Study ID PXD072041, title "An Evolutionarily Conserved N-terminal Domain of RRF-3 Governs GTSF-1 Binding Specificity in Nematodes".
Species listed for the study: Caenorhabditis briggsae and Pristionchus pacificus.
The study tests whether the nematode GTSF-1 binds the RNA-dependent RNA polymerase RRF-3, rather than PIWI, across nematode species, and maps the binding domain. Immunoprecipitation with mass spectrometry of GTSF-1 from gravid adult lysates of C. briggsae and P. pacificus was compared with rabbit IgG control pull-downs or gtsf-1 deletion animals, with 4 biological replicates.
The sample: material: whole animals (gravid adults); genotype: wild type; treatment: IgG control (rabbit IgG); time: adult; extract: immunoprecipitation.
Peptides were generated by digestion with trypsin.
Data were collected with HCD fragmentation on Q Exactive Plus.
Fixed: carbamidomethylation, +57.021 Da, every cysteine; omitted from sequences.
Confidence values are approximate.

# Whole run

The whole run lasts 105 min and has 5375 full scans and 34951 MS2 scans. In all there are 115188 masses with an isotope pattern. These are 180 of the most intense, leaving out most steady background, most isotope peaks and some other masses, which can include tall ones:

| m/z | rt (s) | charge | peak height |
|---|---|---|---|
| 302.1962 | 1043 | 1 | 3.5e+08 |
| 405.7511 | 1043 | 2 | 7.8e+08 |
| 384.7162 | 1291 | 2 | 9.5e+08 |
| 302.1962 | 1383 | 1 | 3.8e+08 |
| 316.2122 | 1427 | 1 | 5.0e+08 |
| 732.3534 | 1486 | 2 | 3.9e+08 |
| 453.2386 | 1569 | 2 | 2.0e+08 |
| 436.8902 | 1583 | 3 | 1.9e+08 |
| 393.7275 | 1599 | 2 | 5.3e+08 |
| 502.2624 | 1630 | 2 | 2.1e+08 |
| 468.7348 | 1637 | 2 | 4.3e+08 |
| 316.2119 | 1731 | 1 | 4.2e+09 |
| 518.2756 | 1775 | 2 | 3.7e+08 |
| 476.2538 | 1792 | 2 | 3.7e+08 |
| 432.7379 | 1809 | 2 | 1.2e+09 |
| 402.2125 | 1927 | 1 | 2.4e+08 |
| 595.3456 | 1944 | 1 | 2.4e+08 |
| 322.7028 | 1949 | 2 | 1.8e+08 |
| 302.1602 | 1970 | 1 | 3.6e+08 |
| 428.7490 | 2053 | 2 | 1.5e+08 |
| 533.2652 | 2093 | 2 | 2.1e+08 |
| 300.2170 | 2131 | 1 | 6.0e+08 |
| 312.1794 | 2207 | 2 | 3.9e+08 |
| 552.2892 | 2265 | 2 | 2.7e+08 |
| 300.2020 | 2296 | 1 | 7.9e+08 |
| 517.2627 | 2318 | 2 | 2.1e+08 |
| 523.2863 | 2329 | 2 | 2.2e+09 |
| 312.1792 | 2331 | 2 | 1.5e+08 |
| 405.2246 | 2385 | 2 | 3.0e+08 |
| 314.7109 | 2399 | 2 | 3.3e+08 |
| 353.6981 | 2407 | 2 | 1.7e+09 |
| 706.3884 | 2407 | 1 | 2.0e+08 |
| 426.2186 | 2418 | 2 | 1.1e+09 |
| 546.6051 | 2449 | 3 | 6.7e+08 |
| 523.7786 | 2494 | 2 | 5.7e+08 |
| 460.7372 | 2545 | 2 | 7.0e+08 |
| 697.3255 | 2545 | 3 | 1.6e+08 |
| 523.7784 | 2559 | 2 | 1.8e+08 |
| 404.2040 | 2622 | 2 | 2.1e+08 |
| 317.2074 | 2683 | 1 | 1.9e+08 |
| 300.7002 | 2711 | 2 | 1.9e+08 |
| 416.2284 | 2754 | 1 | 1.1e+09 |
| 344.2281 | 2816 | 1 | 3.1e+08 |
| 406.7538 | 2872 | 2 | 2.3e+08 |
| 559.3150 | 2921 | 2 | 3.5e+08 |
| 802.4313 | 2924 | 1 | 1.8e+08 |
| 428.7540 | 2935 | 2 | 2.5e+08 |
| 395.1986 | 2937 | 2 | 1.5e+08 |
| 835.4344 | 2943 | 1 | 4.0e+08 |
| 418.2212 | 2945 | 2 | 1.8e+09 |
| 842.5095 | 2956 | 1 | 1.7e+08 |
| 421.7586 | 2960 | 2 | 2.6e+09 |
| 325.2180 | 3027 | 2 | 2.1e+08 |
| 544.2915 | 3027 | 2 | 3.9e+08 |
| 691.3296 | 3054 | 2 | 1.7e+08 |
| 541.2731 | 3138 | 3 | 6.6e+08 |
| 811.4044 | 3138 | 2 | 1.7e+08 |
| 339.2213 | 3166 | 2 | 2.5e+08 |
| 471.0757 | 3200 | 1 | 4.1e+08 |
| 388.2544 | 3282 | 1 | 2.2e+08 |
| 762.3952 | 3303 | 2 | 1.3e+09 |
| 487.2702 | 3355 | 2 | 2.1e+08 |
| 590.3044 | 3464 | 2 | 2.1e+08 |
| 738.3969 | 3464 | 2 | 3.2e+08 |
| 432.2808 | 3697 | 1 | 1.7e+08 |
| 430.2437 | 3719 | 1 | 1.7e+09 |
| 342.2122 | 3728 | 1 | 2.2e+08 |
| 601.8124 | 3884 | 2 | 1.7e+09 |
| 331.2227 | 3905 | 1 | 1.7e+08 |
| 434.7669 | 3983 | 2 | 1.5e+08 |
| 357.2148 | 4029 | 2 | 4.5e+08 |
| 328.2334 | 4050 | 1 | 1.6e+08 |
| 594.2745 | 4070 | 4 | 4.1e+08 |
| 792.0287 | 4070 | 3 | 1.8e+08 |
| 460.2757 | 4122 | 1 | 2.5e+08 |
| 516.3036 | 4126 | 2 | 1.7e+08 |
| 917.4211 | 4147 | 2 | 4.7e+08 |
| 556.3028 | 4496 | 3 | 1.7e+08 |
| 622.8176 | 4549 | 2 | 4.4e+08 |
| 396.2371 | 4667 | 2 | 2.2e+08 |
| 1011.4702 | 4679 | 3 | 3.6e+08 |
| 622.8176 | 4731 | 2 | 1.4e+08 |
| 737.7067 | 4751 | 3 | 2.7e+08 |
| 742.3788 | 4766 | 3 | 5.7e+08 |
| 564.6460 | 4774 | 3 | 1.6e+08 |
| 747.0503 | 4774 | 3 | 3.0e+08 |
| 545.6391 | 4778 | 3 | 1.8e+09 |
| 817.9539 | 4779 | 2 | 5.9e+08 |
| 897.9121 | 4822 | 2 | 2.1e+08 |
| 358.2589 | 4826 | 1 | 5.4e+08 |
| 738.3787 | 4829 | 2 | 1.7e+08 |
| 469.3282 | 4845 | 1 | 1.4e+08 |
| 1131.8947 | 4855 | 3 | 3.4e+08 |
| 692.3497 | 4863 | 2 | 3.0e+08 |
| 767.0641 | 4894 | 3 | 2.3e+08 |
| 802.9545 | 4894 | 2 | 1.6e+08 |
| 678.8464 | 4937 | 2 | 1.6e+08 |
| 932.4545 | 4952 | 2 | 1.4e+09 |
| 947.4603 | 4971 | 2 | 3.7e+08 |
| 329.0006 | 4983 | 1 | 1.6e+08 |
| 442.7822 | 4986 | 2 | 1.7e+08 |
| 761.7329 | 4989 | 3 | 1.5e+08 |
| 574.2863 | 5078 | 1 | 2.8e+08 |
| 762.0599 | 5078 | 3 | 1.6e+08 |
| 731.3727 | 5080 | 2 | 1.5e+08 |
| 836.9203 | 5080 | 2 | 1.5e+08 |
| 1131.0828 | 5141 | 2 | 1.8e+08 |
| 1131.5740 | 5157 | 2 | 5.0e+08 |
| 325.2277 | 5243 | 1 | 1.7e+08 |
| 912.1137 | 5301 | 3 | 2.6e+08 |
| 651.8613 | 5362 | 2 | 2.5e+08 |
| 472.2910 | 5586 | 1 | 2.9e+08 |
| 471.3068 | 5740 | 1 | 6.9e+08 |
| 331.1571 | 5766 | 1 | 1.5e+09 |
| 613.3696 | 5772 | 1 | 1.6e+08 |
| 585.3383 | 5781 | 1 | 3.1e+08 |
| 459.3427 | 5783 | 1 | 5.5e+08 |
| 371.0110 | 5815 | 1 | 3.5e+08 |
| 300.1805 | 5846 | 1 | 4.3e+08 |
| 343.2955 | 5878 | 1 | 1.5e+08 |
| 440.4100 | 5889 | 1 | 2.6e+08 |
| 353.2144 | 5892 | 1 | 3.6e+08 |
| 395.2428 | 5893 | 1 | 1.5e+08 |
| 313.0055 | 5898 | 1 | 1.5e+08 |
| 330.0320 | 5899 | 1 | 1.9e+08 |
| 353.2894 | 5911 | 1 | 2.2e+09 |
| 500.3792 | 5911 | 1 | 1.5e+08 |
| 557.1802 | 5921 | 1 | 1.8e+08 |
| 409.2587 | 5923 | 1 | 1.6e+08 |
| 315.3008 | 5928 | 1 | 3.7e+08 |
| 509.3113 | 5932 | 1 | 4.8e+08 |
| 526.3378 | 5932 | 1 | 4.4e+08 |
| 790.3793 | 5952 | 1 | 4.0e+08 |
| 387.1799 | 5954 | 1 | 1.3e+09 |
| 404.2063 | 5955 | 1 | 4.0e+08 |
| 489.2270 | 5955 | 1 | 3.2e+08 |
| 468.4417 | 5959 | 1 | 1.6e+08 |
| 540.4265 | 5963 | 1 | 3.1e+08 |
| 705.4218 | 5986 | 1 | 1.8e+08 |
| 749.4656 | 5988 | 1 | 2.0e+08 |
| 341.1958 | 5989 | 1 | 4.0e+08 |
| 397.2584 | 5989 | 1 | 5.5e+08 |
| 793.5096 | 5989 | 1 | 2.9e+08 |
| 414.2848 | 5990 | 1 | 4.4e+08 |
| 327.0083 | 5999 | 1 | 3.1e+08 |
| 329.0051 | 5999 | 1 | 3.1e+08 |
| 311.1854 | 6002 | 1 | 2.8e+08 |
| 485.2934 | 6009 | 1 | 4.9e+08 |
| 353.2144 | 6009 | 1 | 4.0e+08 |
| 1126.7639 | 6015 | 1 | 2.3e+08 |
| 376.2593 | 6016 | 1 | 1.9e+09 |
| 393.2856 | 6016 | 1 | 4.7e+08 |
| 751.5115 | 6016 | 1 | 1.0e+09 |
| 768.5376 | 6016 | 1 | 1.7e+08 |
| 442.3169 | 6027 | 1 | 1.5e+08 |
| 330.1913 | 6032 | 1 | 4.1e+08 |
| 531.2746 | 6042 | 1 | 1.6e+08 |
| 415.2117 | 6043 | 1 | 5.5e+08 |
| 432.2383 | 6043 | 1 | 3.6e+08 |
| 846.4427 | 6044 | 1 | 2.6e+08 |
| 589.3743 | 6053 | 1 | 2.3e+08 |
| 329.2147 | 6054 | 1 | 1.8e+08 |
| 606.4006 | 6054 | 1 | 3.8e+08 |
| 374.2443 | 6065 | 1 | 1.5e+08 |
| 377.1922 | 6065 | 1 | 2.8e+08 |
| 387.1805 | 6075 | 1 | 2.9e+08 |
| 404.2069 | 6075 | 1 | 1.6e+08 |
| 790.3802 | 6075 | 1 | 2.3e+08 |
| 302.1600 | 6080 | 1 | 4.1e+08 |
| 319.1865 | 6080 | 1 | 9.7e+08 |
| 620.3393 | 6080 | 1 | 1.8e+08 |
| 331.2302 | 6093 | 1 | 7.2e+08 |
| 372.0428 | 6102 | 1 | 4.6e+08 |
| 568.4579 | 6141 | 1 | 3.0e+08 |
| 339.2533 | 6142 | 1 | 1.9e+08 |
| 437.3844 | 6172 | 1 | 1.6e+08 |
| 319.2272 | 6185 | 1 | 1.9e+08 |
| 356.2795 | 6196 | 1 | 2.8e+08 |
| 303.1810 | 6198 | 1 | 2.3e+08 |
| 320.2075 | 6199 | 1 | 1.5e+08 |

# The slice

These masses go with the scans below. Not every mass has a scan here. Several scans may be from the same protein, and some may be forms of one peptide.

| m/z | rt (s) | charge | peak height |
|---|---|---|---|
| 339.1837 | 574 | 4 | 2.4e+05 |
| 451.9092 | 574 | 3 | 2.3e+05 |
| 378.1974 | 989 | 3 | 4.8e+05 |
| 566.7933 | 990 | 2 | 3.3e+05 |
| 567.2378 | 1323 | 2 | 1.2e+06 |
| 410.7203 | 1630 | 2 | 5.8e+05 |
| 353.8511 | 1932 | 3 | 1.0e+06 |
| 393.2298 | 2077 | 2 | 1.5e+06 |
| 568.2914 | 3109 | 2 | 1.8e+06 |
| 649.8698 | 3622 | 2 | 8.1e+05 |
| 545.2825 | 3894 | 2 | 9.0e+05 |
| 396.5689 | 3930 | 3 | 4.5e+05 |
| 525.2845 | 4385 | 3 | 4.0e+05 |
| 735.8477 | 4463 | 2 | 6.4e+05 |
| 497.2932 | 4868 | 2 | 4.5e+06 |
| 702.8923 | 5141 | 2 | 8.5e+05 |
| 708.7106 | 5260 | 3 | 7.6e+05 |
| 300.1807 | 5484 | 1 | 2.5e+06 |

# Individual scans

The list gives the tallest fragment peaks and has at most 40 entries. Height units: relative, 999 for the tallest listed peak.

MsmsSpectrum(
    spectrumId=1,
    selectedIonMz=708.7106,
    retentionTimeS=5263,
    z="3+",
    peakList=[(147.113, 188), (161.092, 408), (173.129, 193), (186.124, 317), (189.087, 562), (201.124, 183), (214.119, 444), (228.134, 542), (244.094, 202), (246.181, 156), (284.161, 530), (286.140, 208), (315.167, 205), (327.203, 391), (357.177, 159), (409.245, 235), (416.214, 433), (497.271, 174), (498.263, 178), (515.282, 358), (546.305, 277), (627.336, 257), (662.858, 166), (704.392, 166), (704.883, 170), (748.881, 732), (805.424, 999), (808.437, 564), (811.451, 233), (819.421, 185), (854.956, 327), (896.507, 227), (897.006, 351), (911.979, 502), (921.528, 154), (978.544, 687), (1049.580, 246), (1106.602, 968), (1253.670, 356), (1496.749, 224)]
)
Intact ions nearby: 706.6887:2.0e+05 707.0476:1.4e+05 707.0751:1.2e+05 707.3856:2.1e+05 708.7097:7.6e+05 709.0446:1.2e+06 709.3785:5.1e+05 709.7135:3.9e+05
Putative IDs:
1) TSINVLGDAFGAGIVYHYVK | 99%
Fragment ions:
* 147.113 = y1
* 161.092 = a2
* 173.129 = internal SI-28
* 186.124 = internal NV-28
* 189.087 = b2
* 201.124 = internal SI
* 214.119 = internal NV
* 228.134 = internal IN
* 244.094 = internal GDA
* 246.181 = y2
* 284.161 = b3-18
* 286.140 = internal LGD
* 315.167 = internal SIN
* 327.203 = internal INV
* 357.177 = internal LGDA
* 409.245 = y3
* 416.214 = b4
* 497.271 = b5-18
* 515.282 = b5
* 546.305 = y4
* 627.336 = y11(2+)
* 662.858 = y12(2+)
* 748.881 = y14(2+)
* 805.424 = y15(2+)
* 808.437 = y6
* 854.956 = y16(2+)
* 911.979 = y17(2+)
* 921.528 = y7
* 978.544 = y8
* 1049.580 = y9
* 1106.602 = y10
* 1253.670 = y11
* 1496.749 = y14

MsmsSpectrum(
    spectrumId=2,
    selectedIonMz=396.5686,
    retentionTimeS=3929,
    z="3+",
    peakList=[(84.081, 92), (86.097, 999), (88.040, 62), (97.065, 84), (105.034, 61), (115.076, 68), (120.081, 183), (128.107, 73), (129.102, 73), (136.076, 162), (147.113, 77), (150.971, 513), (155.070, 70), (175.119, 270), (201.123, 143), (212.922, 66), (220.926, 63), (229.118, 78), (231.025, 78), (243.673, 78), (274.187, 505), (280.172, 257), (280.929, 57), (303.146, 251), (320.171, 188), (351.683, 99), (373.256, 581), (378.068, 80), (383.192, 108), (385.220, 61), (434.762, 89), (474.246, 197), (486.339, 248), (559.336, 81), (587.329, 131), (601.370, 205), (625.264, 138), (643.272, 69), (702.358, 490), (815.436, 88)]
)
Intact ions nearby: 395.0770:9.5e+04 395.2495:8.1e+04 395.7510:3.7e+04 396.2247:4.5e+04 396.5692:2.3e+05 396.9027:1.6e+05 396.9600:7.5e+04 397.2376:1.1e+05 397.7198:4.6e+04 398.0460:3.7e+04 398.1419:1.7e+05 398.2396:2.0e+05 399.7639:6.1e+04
Putative IDs:
1) YRPGLDLVVR | 99%
Fragment ions:
* 86.097 = L/I immonium
* 88.040 = D immonium
* 136.076 = Y immonium
* 175.119 = y1
* 201.123 = internal LD-28
* 229.118 = internal LD
* 243.673 = y4(2+)
* 274.187 = y2
* 303.146 = b2-17
* 320.171 = b2
* 351.683 = b6(2+)
* 373.256 = y3
* 383.192 = internal PGLD
* 434.762 = y8(2+)
* 474.246 = b4
* 486.339 = y4
* 559.336 = a5
* 587.329 = b5
* 601.370 = y5
* 702.358 = b6
* 815.436 = b7

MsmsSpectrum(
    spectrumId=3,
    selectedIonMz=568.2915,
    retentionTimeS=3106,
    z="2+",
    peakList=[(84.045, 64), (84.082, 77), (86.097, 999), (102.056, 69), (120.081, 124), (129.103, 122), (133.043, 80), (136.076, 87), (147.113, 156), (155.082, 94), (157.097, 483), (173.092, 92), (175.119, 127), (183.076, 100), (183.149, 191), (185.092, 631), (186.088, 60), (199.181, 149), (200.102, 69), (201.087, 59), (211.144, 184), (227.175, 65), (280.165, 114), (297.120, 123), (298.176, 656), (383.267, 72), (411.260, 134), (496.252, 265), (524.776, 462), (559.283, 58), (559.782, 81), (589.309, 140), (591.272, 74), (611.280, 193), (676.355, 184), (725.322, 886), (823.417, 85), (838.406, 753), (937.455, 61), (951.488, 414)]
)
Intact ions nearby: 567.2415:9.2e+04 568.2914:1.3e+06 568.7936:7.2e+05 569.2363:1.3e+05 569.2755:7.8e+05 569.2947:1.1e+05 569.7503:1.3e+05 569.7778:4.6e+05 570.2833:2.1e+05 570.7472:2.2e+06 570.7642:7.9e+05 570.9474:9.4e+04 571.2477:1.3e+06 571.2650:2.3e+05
Putative IDs:
1) SPLLNDGYTR | 99%
Fragment ions:
* 86.097 = L/I immonium
* 136.076 = Y immonium
* 157.097 = a2
* 175.119 = y1
* 183.149 = internal PL-28
* 185.092 = b2
* 199.181 = internal LL-28
* 211.144 = internal PL
* 227.175 = internal LL
* 280.165 = b3-18
* 298.176 = b3
* 383.267 = a4
* 411.260 = b4
* 496.252 = y4
* 524.776 = y9(2+)
* 559.283 = parent-18(2+)
* 559.782 = parent-17(2+)
* 611.280 = y5
* 725.322 = y6
* 838.406 = y7
* 951.488 = y8

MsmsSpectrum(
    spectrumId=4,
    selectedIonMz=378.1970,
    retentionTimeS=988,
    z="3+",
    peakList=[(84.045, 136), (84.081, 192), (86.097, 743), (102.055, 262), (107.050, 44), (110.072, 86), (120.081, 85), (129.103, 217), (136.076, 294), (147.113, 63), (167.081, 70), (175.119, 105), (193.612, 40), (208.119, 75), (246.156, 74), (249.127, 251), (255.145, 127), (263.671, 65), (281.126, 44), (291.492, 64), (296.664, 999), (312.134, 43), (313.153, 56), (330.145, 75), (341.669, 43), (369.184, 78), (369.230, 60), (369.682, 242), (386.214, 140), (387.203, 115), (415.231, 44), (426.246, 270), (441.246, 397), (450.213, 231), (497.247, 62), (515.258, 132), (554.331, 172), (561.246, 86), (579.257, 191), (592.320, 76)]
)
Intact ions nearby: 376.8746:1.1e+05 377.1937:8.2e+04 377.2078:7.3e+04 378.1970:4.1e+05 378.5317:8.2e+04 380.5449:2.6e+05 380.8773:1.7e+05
Putative IDs:
1) KPASGIEGM(+15.99)AR | 99%
Fragment ions:
* 84.045 = E-18 immonium
* 84.081 = K-17 immonium
* 86.097 = L/I immonium
* 102.055 = E immonium
* 175.119 = y1
* 246.156 = y2
* 281.126 = y5-18(2+)
* 313.153 = internal PASG
* 386.214 = y4-64
* 441.246 = b5
* 450.213 = y4
* 515.258 = y5-64
* 554.331 = b6
* 561.246 = y5-18
* 579.257 = y5

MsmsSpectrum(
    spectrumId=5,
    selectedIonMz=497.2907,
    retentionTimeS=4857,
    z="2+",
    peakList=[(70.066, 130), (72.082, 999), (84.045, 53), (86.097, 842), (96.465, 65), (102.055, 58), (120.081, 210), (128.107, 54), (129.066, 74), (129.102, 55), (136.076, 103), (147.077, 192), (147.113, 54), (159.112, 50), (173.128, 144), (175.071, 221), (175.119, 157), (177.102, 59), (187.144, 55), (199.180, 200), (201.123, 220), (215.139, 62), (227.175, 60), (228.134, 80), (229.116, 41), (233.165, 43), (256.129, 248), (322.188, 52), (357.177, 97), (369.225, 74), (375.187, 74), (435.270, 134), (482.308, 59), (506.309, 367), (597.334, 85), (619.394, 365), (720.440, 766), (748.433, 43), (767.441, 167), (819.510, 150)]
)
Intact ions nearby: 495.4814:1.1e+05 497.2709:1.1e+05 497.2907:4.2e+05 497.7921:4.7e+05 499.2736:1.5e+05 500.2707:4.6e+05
Putative IDs:
1) SSVTLALFR | 99%
Fragment ions:
* 72.082 = V immonium
* 86.097 = L/I immonium
* 120.081 = F immonium
* 147.077 = a2
* 173.128 = internal VT-28
* 175.071 = b2
* 175.119 = y1
* 187.144 = internal TL-28
* 201.123 = internal VT
* 215.139 = internal TL
* 256.129 = b3-18
* 322.188 = y2
* 357.177 = b4-18
* 375.187 = b4
* 435.270 = y3
* 506.309 = y4
* 619.394 = y5
* 720.440 = y6
* 819.510 = y7

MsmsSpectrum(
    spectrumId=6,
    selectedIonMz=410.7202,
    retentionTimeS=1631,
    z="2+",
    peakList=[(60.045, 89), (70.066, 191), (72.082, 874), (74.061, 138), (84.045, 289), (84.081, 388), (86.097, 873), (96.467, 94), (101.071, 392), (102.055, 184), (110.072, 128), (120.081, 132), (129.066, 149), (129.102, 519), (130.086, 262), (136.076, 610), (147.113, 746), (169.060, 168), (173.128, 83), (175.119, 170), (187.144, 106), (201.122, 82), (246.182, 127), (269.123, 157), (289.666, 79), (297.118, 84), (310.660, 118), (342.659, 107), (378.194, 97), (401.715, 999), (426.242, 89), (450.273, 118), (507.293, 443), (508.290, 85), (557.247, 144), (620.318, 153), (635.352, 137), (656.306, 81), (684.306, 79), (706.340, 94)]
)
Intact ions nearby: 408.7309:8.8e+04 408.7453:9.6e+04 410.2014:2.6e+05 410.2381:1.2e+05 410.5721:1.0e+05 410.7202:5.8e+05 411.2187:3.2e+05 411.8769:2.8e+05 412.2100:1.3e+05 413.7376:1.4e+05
Putative IDs:
1) QGGAGGFVK | 99%
Fragment ions:
* 72.082 = V immonium
* 84.045 = Q-17 immonium
* 84.081 = K-17 immonium
* 101.071 = a1
* 120.081 = F immonium
* 129.066 = internal GA
* 129.102 = y1-18
* 130.086 = y1-17
* 147.113 = y1
* 169.060 = b2-17
* 246.182 = y2
* 289.666 = y6(2+)
* 297.118 = b4-17
* 401.715 = parent-18(2+)
* 450.273 = y4
* 507.293 = y5
* 557.247 = b7-18
* 635.352 = y7

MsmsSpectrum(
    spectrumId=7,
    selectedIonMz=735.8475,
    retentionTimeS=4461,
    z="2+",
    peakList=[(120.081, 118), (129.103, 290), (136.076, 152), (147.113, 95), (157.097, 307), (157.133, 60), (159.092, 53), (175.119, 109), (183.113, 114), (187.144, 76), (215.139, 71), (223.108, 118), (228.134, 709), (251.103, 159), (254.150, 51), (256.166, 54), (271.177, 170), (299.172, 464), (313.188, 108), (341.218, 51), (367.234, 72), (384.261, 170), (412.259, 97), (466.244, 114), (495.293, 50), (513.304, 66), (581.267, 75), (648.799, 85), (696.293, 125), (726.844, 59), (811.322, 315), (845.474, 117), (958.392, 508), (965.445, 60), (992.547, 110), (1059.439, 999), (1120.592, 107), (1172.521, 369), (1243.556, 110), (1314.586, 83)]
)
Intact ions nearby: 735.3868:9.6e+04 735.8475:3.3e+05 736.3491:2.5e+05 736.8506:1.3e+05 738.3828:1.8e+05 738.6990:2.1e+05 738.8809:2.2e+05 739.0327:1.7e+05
Putative IDs:
1) GVAALTFDDDYQR | 99%
Fragment ions:
* 120.081 = F immonium
* 129.103 = a2
* 136.076 = Y immonium
* 157.097 = b2
* 175.119 = y1
* 187.144 = internal LT-28
* 215.139 = internal LT
* 228.134 = b3
* 256.166 = internal AAL
* 271.177 = a4
* 299.172 = b4
* 384.261 = a5
* 412.259 = b5
* 466.244 = y3
* 495.293 = b6-18
* 513.304 = b6
* 581.267 = y4
* 648.799 = y11-18(2+)
* 696.293 = y5
* 726.844 = parent-18(2+)
* 811.322 = y6
* 958.392 = y7
* 1059.439 = y8
* 1172.521 = y9
* 1243.556 = y10
* 1314.586 = y11

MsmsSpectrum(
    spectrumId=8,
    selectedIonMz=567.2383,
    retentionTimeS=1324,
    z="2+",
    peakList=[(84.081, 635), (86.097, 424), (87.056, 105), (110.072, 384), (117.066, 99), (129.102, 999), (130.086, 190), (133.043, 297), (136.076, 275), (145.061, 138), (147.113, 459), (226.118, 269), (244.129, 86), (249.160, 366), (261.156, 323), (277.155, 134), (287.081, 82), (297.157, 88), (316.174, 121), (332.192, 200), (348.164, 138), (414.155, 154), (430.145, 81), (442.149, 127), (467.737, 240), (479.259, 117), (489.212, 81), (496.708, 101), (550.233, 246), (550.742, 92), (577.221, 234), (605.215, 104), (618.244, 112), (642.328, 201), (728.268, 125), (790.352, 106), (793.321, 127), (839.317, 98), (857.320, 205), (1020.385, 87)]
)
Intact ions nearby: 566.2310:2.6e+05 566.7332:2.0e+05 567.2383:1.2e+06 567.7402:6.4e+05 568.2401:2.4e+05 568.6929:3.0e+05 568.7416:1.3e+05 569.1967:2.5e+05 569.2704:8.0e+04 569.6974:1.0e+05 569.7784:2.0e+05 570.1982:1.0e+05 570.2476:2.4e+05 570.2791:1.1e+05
Putative IDs: none found

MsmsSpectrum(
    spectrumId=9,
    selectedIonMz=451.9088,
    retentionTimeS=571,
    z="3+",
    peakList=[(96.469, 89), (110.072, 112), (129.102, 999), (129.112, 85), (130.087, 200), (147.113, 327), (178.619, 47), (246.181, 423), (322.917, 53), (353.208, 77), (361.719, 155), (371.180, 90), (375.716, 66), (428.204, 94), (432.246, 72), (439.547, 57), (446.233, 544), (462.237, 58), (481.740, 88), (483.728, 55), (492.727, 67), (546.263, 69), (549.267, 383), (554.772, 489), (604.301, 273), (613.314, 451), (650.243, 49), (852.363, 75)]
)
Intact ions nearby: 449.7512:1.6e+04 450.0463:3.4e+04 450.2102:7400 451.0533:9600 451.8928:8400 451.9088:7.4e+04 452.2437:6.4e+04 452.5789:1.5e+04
Putative IDs:
1) KKLEGGHGDGEVK | 99%
Fragment ions:
* 110.072 = H immonium
* 129.102 = b2(2+)
* 130.087 = y1-17
* 147.113 = y1
* 246.181 = y2
* 371.180 = y7(2+)
* 375.716 = b7(2+)
* 428.204 = y9(2+)
* 432.246 = y4
* 446.233 = parent-17(3+)
* 481.740 = b10-17(2+)
* 492.727 = y10(2+)
* 546.263 = b11-17(2+)
* 549.267 = y11(2+)
* 554.772 = b11(2+)
* 604.301 = y6
* 613.314 = y12(2+)

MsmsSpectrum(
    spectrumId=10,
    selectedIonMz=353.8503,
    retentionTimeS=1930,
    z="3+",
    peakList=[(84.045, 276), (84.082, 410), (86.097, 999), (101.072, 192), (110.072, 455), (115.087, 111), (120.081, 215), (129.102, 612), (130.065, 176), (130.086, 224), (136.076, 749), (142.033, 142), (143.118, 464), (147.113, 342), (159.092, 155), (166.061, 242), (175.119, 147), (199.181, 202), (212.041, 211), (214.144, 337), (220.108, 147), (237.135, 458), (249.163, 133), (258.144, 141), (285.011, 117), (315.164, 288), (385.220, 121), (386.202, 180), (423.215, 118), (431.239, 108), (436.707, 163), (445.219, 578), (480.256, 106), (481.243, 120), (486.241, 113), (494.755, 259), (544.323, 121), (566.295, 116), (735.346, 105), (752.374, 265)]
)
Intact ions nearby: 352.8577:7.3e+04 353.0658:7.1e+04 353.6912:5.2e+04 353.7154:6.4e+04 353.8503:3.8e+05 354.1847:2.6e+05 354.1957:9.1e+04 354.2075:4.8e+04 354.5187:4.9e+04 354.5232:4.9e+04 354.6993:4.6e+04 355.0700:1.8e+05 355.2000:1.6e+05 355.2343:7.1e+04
Putative IDs: unassigned

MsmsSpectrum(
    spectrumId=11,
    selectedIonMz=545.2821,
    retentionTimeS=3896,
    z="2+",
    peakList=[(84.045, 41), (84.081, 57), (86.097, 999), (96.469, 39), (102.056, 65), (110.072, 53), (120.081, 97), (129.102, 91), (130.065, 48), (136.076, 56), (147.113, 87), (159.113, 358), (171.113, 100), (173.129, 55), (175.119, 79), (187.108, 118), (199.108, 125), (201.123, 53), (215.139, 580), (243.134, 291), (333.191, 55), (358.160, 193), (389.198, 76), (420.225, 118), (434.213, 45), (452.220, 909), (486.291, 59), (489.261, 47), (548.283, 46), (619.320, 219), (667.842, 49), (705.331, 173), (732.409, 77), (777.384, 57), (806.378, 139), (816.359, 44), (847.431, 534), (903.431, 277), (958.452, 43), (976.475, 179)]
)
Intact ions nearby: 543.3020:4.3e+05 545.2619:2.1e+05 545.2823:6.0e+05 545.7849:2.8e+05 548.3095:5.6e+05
Putative IDs:
1) LEDLAQSWK | 99%
Fragment ions:
* 84.045 = E-18 immonium
* 84.081 = K-17 immonium
* 86.097 = L/I immonium
* 102.056 = E immonium
* 129.102 = y1-18
* 147.113 = y1
* 215.139 = a2
* 243.134 = b2
* 333.191 = y2
* 358.160 = b3
* 420.225 = y3
* 548.283 = y4
* 619.320 = y5
* 732.409 = y6
* 847.431 = y7
* 976.475 = y8

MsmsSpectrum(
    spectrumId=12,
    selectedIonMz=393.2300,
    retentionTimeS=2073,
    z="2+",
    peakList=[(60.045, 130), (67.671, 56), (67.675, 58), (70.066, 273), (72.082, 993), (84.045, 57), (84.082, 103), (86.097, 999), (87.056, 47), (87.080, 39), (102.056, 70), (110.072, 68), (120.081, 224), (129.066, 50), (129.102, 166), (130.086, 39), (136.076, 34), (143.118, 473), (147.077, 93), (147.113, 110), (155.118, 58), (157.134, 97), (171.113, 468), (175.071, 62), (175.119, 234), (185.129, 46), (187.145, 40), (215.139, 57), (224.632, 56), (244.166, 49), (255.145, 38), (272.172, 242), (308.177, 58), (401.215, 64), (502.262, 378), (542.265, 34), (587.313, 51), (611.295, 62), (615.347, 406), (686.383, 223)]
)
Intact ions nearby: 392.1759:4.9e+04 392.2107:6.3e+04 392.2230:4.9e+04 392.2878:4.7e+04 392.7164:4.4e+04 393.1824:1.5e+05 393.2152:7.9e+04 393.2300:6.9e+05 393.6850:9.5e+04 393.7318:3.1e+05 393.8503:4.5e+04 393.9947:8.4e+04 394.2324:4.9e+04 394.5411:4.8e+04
Putative IDs:
1) VAITEPR | 90%
Fragment ions:
* 70.066 = P immonium
* 72.082 = V immonium
* 84.045 = E-18 immonium
* 86.097 = L/I immonium
* 102.056 = E immonium
* 143.118 = a2
* 157.134 = internal AI-28
* 171.113 = b2
* 175.119 = y1
* 185.129 = internal AI
* 187.145 = internal IT-28
* 215.139 = internal IT
* 255.145 = y2-17
* 272.172 = y2
* 308.177 = y5(2+)
* 401.215 = y3
* 502.262 = y4
* 615.347 = y5
* 686.383 = y6

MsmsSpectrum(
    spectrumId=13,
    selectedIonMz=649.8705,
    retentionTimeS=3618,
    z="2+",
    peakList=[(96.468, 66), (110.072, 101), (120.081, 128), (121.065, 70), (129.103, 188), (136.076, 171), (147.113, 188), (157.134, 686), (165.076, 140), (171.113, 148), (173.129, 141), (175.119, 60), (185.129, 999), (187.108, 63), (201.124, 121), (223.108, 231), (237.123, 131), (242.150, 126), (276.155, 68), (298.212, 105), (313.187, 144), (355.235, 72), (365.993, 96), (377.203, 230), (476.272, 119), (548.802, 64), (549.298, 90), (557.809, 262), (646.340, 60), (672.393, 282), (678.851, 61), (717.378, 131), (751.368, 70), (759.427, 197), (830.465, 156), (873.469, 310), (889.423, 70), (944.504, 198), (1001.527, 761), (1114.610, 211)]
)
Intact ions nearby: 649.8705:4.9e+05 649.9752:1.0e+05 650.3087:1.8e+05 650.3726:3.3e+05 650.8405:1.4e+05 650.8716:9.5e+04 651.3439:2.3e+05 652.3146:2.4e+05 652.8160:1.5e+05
Putative IDs:
1) LALGANSPVVTEK | 99%
Fragment ions:
* 129.103 = y1-18
* 147.113 = y1
* 157.134 = a2
* 171.113 = internal LG
* 173.129 = internal VT-28
* 185.129 = b2
* 201.124 = internal VT
* 242.150 = internal ALG
* 276.155 = y2
* 298.212 = b3
* 313.187 = internal ALGA
* 355.235 = b4
* 377.203 = y3
* 476.272 = y4
* 548.802 = y11-18(2+)
* 549.298 = y11-17(2+)
* 557.809 = y11(2+)
* 672.393 = y6
* 759.427 = y7
* 873.469 = y8
* 944.504 = y9
* 1001.527 = y10
* 1114.610 = y11

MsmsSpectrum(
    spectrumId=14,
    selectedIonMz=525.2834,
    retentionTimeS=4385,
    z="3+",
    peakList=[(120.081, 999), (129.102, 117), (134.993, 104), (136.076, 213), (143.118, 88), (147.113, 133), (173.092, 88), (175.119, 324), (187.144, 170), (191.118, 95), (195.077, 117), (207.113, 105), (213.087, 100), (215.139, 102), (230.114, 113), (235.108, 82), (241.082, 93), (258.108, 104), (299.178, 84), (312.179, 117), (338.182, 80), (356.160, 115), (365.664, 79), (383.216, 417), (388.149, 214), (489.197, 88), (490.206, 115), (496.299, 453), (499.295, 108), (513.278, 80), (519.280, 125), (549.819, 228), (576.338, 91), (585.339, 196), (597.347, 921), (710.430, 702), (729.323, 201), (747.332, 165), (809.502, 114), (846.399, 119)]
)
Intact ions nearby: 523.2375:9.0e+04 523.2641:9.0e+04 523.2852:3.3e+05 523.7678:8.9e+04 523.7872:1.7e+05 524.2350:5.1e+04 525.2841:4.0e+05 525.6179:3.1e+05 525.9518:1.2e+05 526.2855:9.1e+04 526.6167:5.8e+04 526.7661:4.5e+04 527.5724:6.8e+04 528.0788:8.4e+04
Putative IDs:
1) QEFATSTVLTIAHR | 99%
Fragment ions:
* 120.081 = F immonium
* 173.092 = internal AT
* 175.119 = y1
* 187.144 = internal LT-28
* 215.139 = internal LT
* 230.114 = a2
* 241.082 = b2-17
* 258.108 = b2
* 299.178 = y5(2+)
* 312.179 = y2
* 383.216 = y3
* 388.149 = b3-17
* 496.299 = y4
* 499.295 = y9(2+)
* 519.280 = parent-18(3+)
* 549.819 = y10(2+)
* 576.338 = y11-18(2+)
* 585.339 = y11(2+)
* 597.347 = y5
* 710.430 = y6
* 747.332 = b7-18
* 809.502 = y7
* 846.399 = b8-18

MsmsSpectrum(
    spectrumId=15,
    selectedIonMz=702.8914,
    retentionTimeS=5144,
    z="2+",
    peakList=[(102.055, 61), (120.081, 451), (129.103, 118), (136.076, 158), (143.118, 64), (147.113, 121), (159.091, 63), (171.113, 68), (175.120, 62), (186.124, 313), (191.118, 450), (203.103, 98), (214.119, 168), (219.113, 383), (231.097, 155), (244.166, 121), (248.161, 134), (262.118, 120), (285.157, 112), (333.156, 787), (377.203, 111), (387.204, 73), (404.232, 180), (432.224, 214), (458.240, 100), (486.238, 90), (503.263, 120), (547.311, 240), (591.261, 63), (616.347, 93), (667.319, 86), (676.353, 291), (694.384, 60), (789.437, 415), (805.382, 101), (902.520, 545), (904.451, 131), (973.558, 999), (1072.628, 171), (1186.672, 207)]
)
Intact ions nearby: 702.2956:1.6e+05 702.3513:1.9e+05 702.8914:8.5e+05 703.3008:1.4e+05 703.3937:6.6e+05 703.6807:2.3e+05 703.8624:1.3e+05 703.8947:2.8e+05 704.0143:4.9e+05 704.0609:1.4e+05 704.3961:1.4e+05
Putative IDs:
1) AFNVALIEGLETK | 99%
Fragment ions:
* 102.055 = E immonium
* 120.081 = F immonium
* 129.103 = y1-18
* 143.118 = internal VA-28
* 147.113 = y1
* 171.113 = internal VA
* 186.124 = internal NV-28
* 191.118 = a2
* 203.103 = internal ET-28
* 214.119 = internal NV
* 219.113 = b2
* 231.097 = internal ET
* 248.161 = y2
* 262.118 = internal FN
* 285.157 = internal NVA
* 333.156 = b3
* 377.203 = y3
* 404.232 = a4
* 432.224 = b4
* 486.238 = b5-17
* 503.263 = b5
* 547.311 = y5
* 616.347 = b6
* 676.353 = y6
* 694.384 = parent-17(2+)
* 789.437 = y7
* 902.520 = y8
* 973.558 = y9
* 1072.628 = y10
* 1186.672 = y11

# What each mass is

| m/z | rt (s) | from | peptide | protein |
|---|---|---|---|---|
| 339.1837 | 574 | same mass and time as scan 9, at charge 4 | KKLEGGHGDGEVK | Amino acid transporter (A0A2A6D365) |
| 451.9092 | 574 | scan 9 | KKLEGGHGDGEVK | Amino acid transporter (A0A2A6D365) |
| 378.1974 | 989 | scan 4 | KPASGIEGM(+15.99)AR | Uncharacterized protein (A0A8R1Z6F4) |
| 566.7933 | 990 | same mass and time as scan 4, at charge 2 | KPASGIEGM(+15.99)AR | Uncharacterized protein (A0A8R1Z6F4) |
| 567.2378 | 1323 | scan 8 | unlabelled | - |
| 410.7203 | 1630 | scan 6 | QGGAGGFVK | Uncharacterized protein (A0A8R1Z6F4) |
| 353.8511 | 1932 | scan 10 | unlabelled | - |
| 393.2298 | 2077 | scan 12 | VAITEPR | - |
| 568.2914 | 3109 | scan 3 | SPLLNDGYTR | Amino acid transporter (A0A2A6D365) |
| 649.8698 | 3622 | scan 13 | LALGANSPVVTEK | Aspartate aminotransferase (A0A8R1YEC0) |
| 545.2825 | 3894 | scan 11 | LEDLAQSWK | Uncharacterized protein (A0A8R1Z6F4) |
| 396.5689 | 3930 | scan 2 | YRPGLDLVVR | Mrp-4 (A0A2A6C605) |
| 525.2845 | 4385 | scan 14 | QEFATSTVLTIAHR | Mrp-4 (A0A2A6C605) |
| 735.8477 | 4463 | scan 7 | GVAALTFDDDYQR | Uncharacterized protein (A0A8R1Z6F4) |
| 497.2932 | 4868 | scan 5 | SSVTLALFR | Mrp-4 (A0A2A6C605) |
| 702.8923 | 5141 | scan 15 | AFNVALIEGLETK | Uncharacterized protein (A0A8R1Z6F4) |
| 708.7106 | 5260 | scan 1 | TSINVLGDAFGAGIVYHYVK | Amino acid transporter (A0A2A6D365) |
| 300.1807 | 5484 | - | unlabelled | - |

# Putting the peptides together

- Scans 1, 3 and 9: 3 peptides of Amino acid transporter (WBGene00112299, A0A2A6D365, Pristionchus pacificus). These scans cover residues 81-100 and 113-135 of its 139 residues.
- Scans 2, 5 and 14: 3 peptides of Mrp-4 (WBGene00107222, A0A2A6C605, Pristionchus pacificus). These scans cover residues 1371-1380, 1403-1411 and 1543-1556 of its 1603 residues.
- Scans 4, 6, 7, 11 and 15: 5 peptides of Uncharacterized protein (WBGene00282326, A0A8R1Z6F4, Pristionchus pacificus). These scans cover residues 2585-2597, 2767-2775, 2945-2957, 2966-2976 and 3002-3010 of its 3192 residues.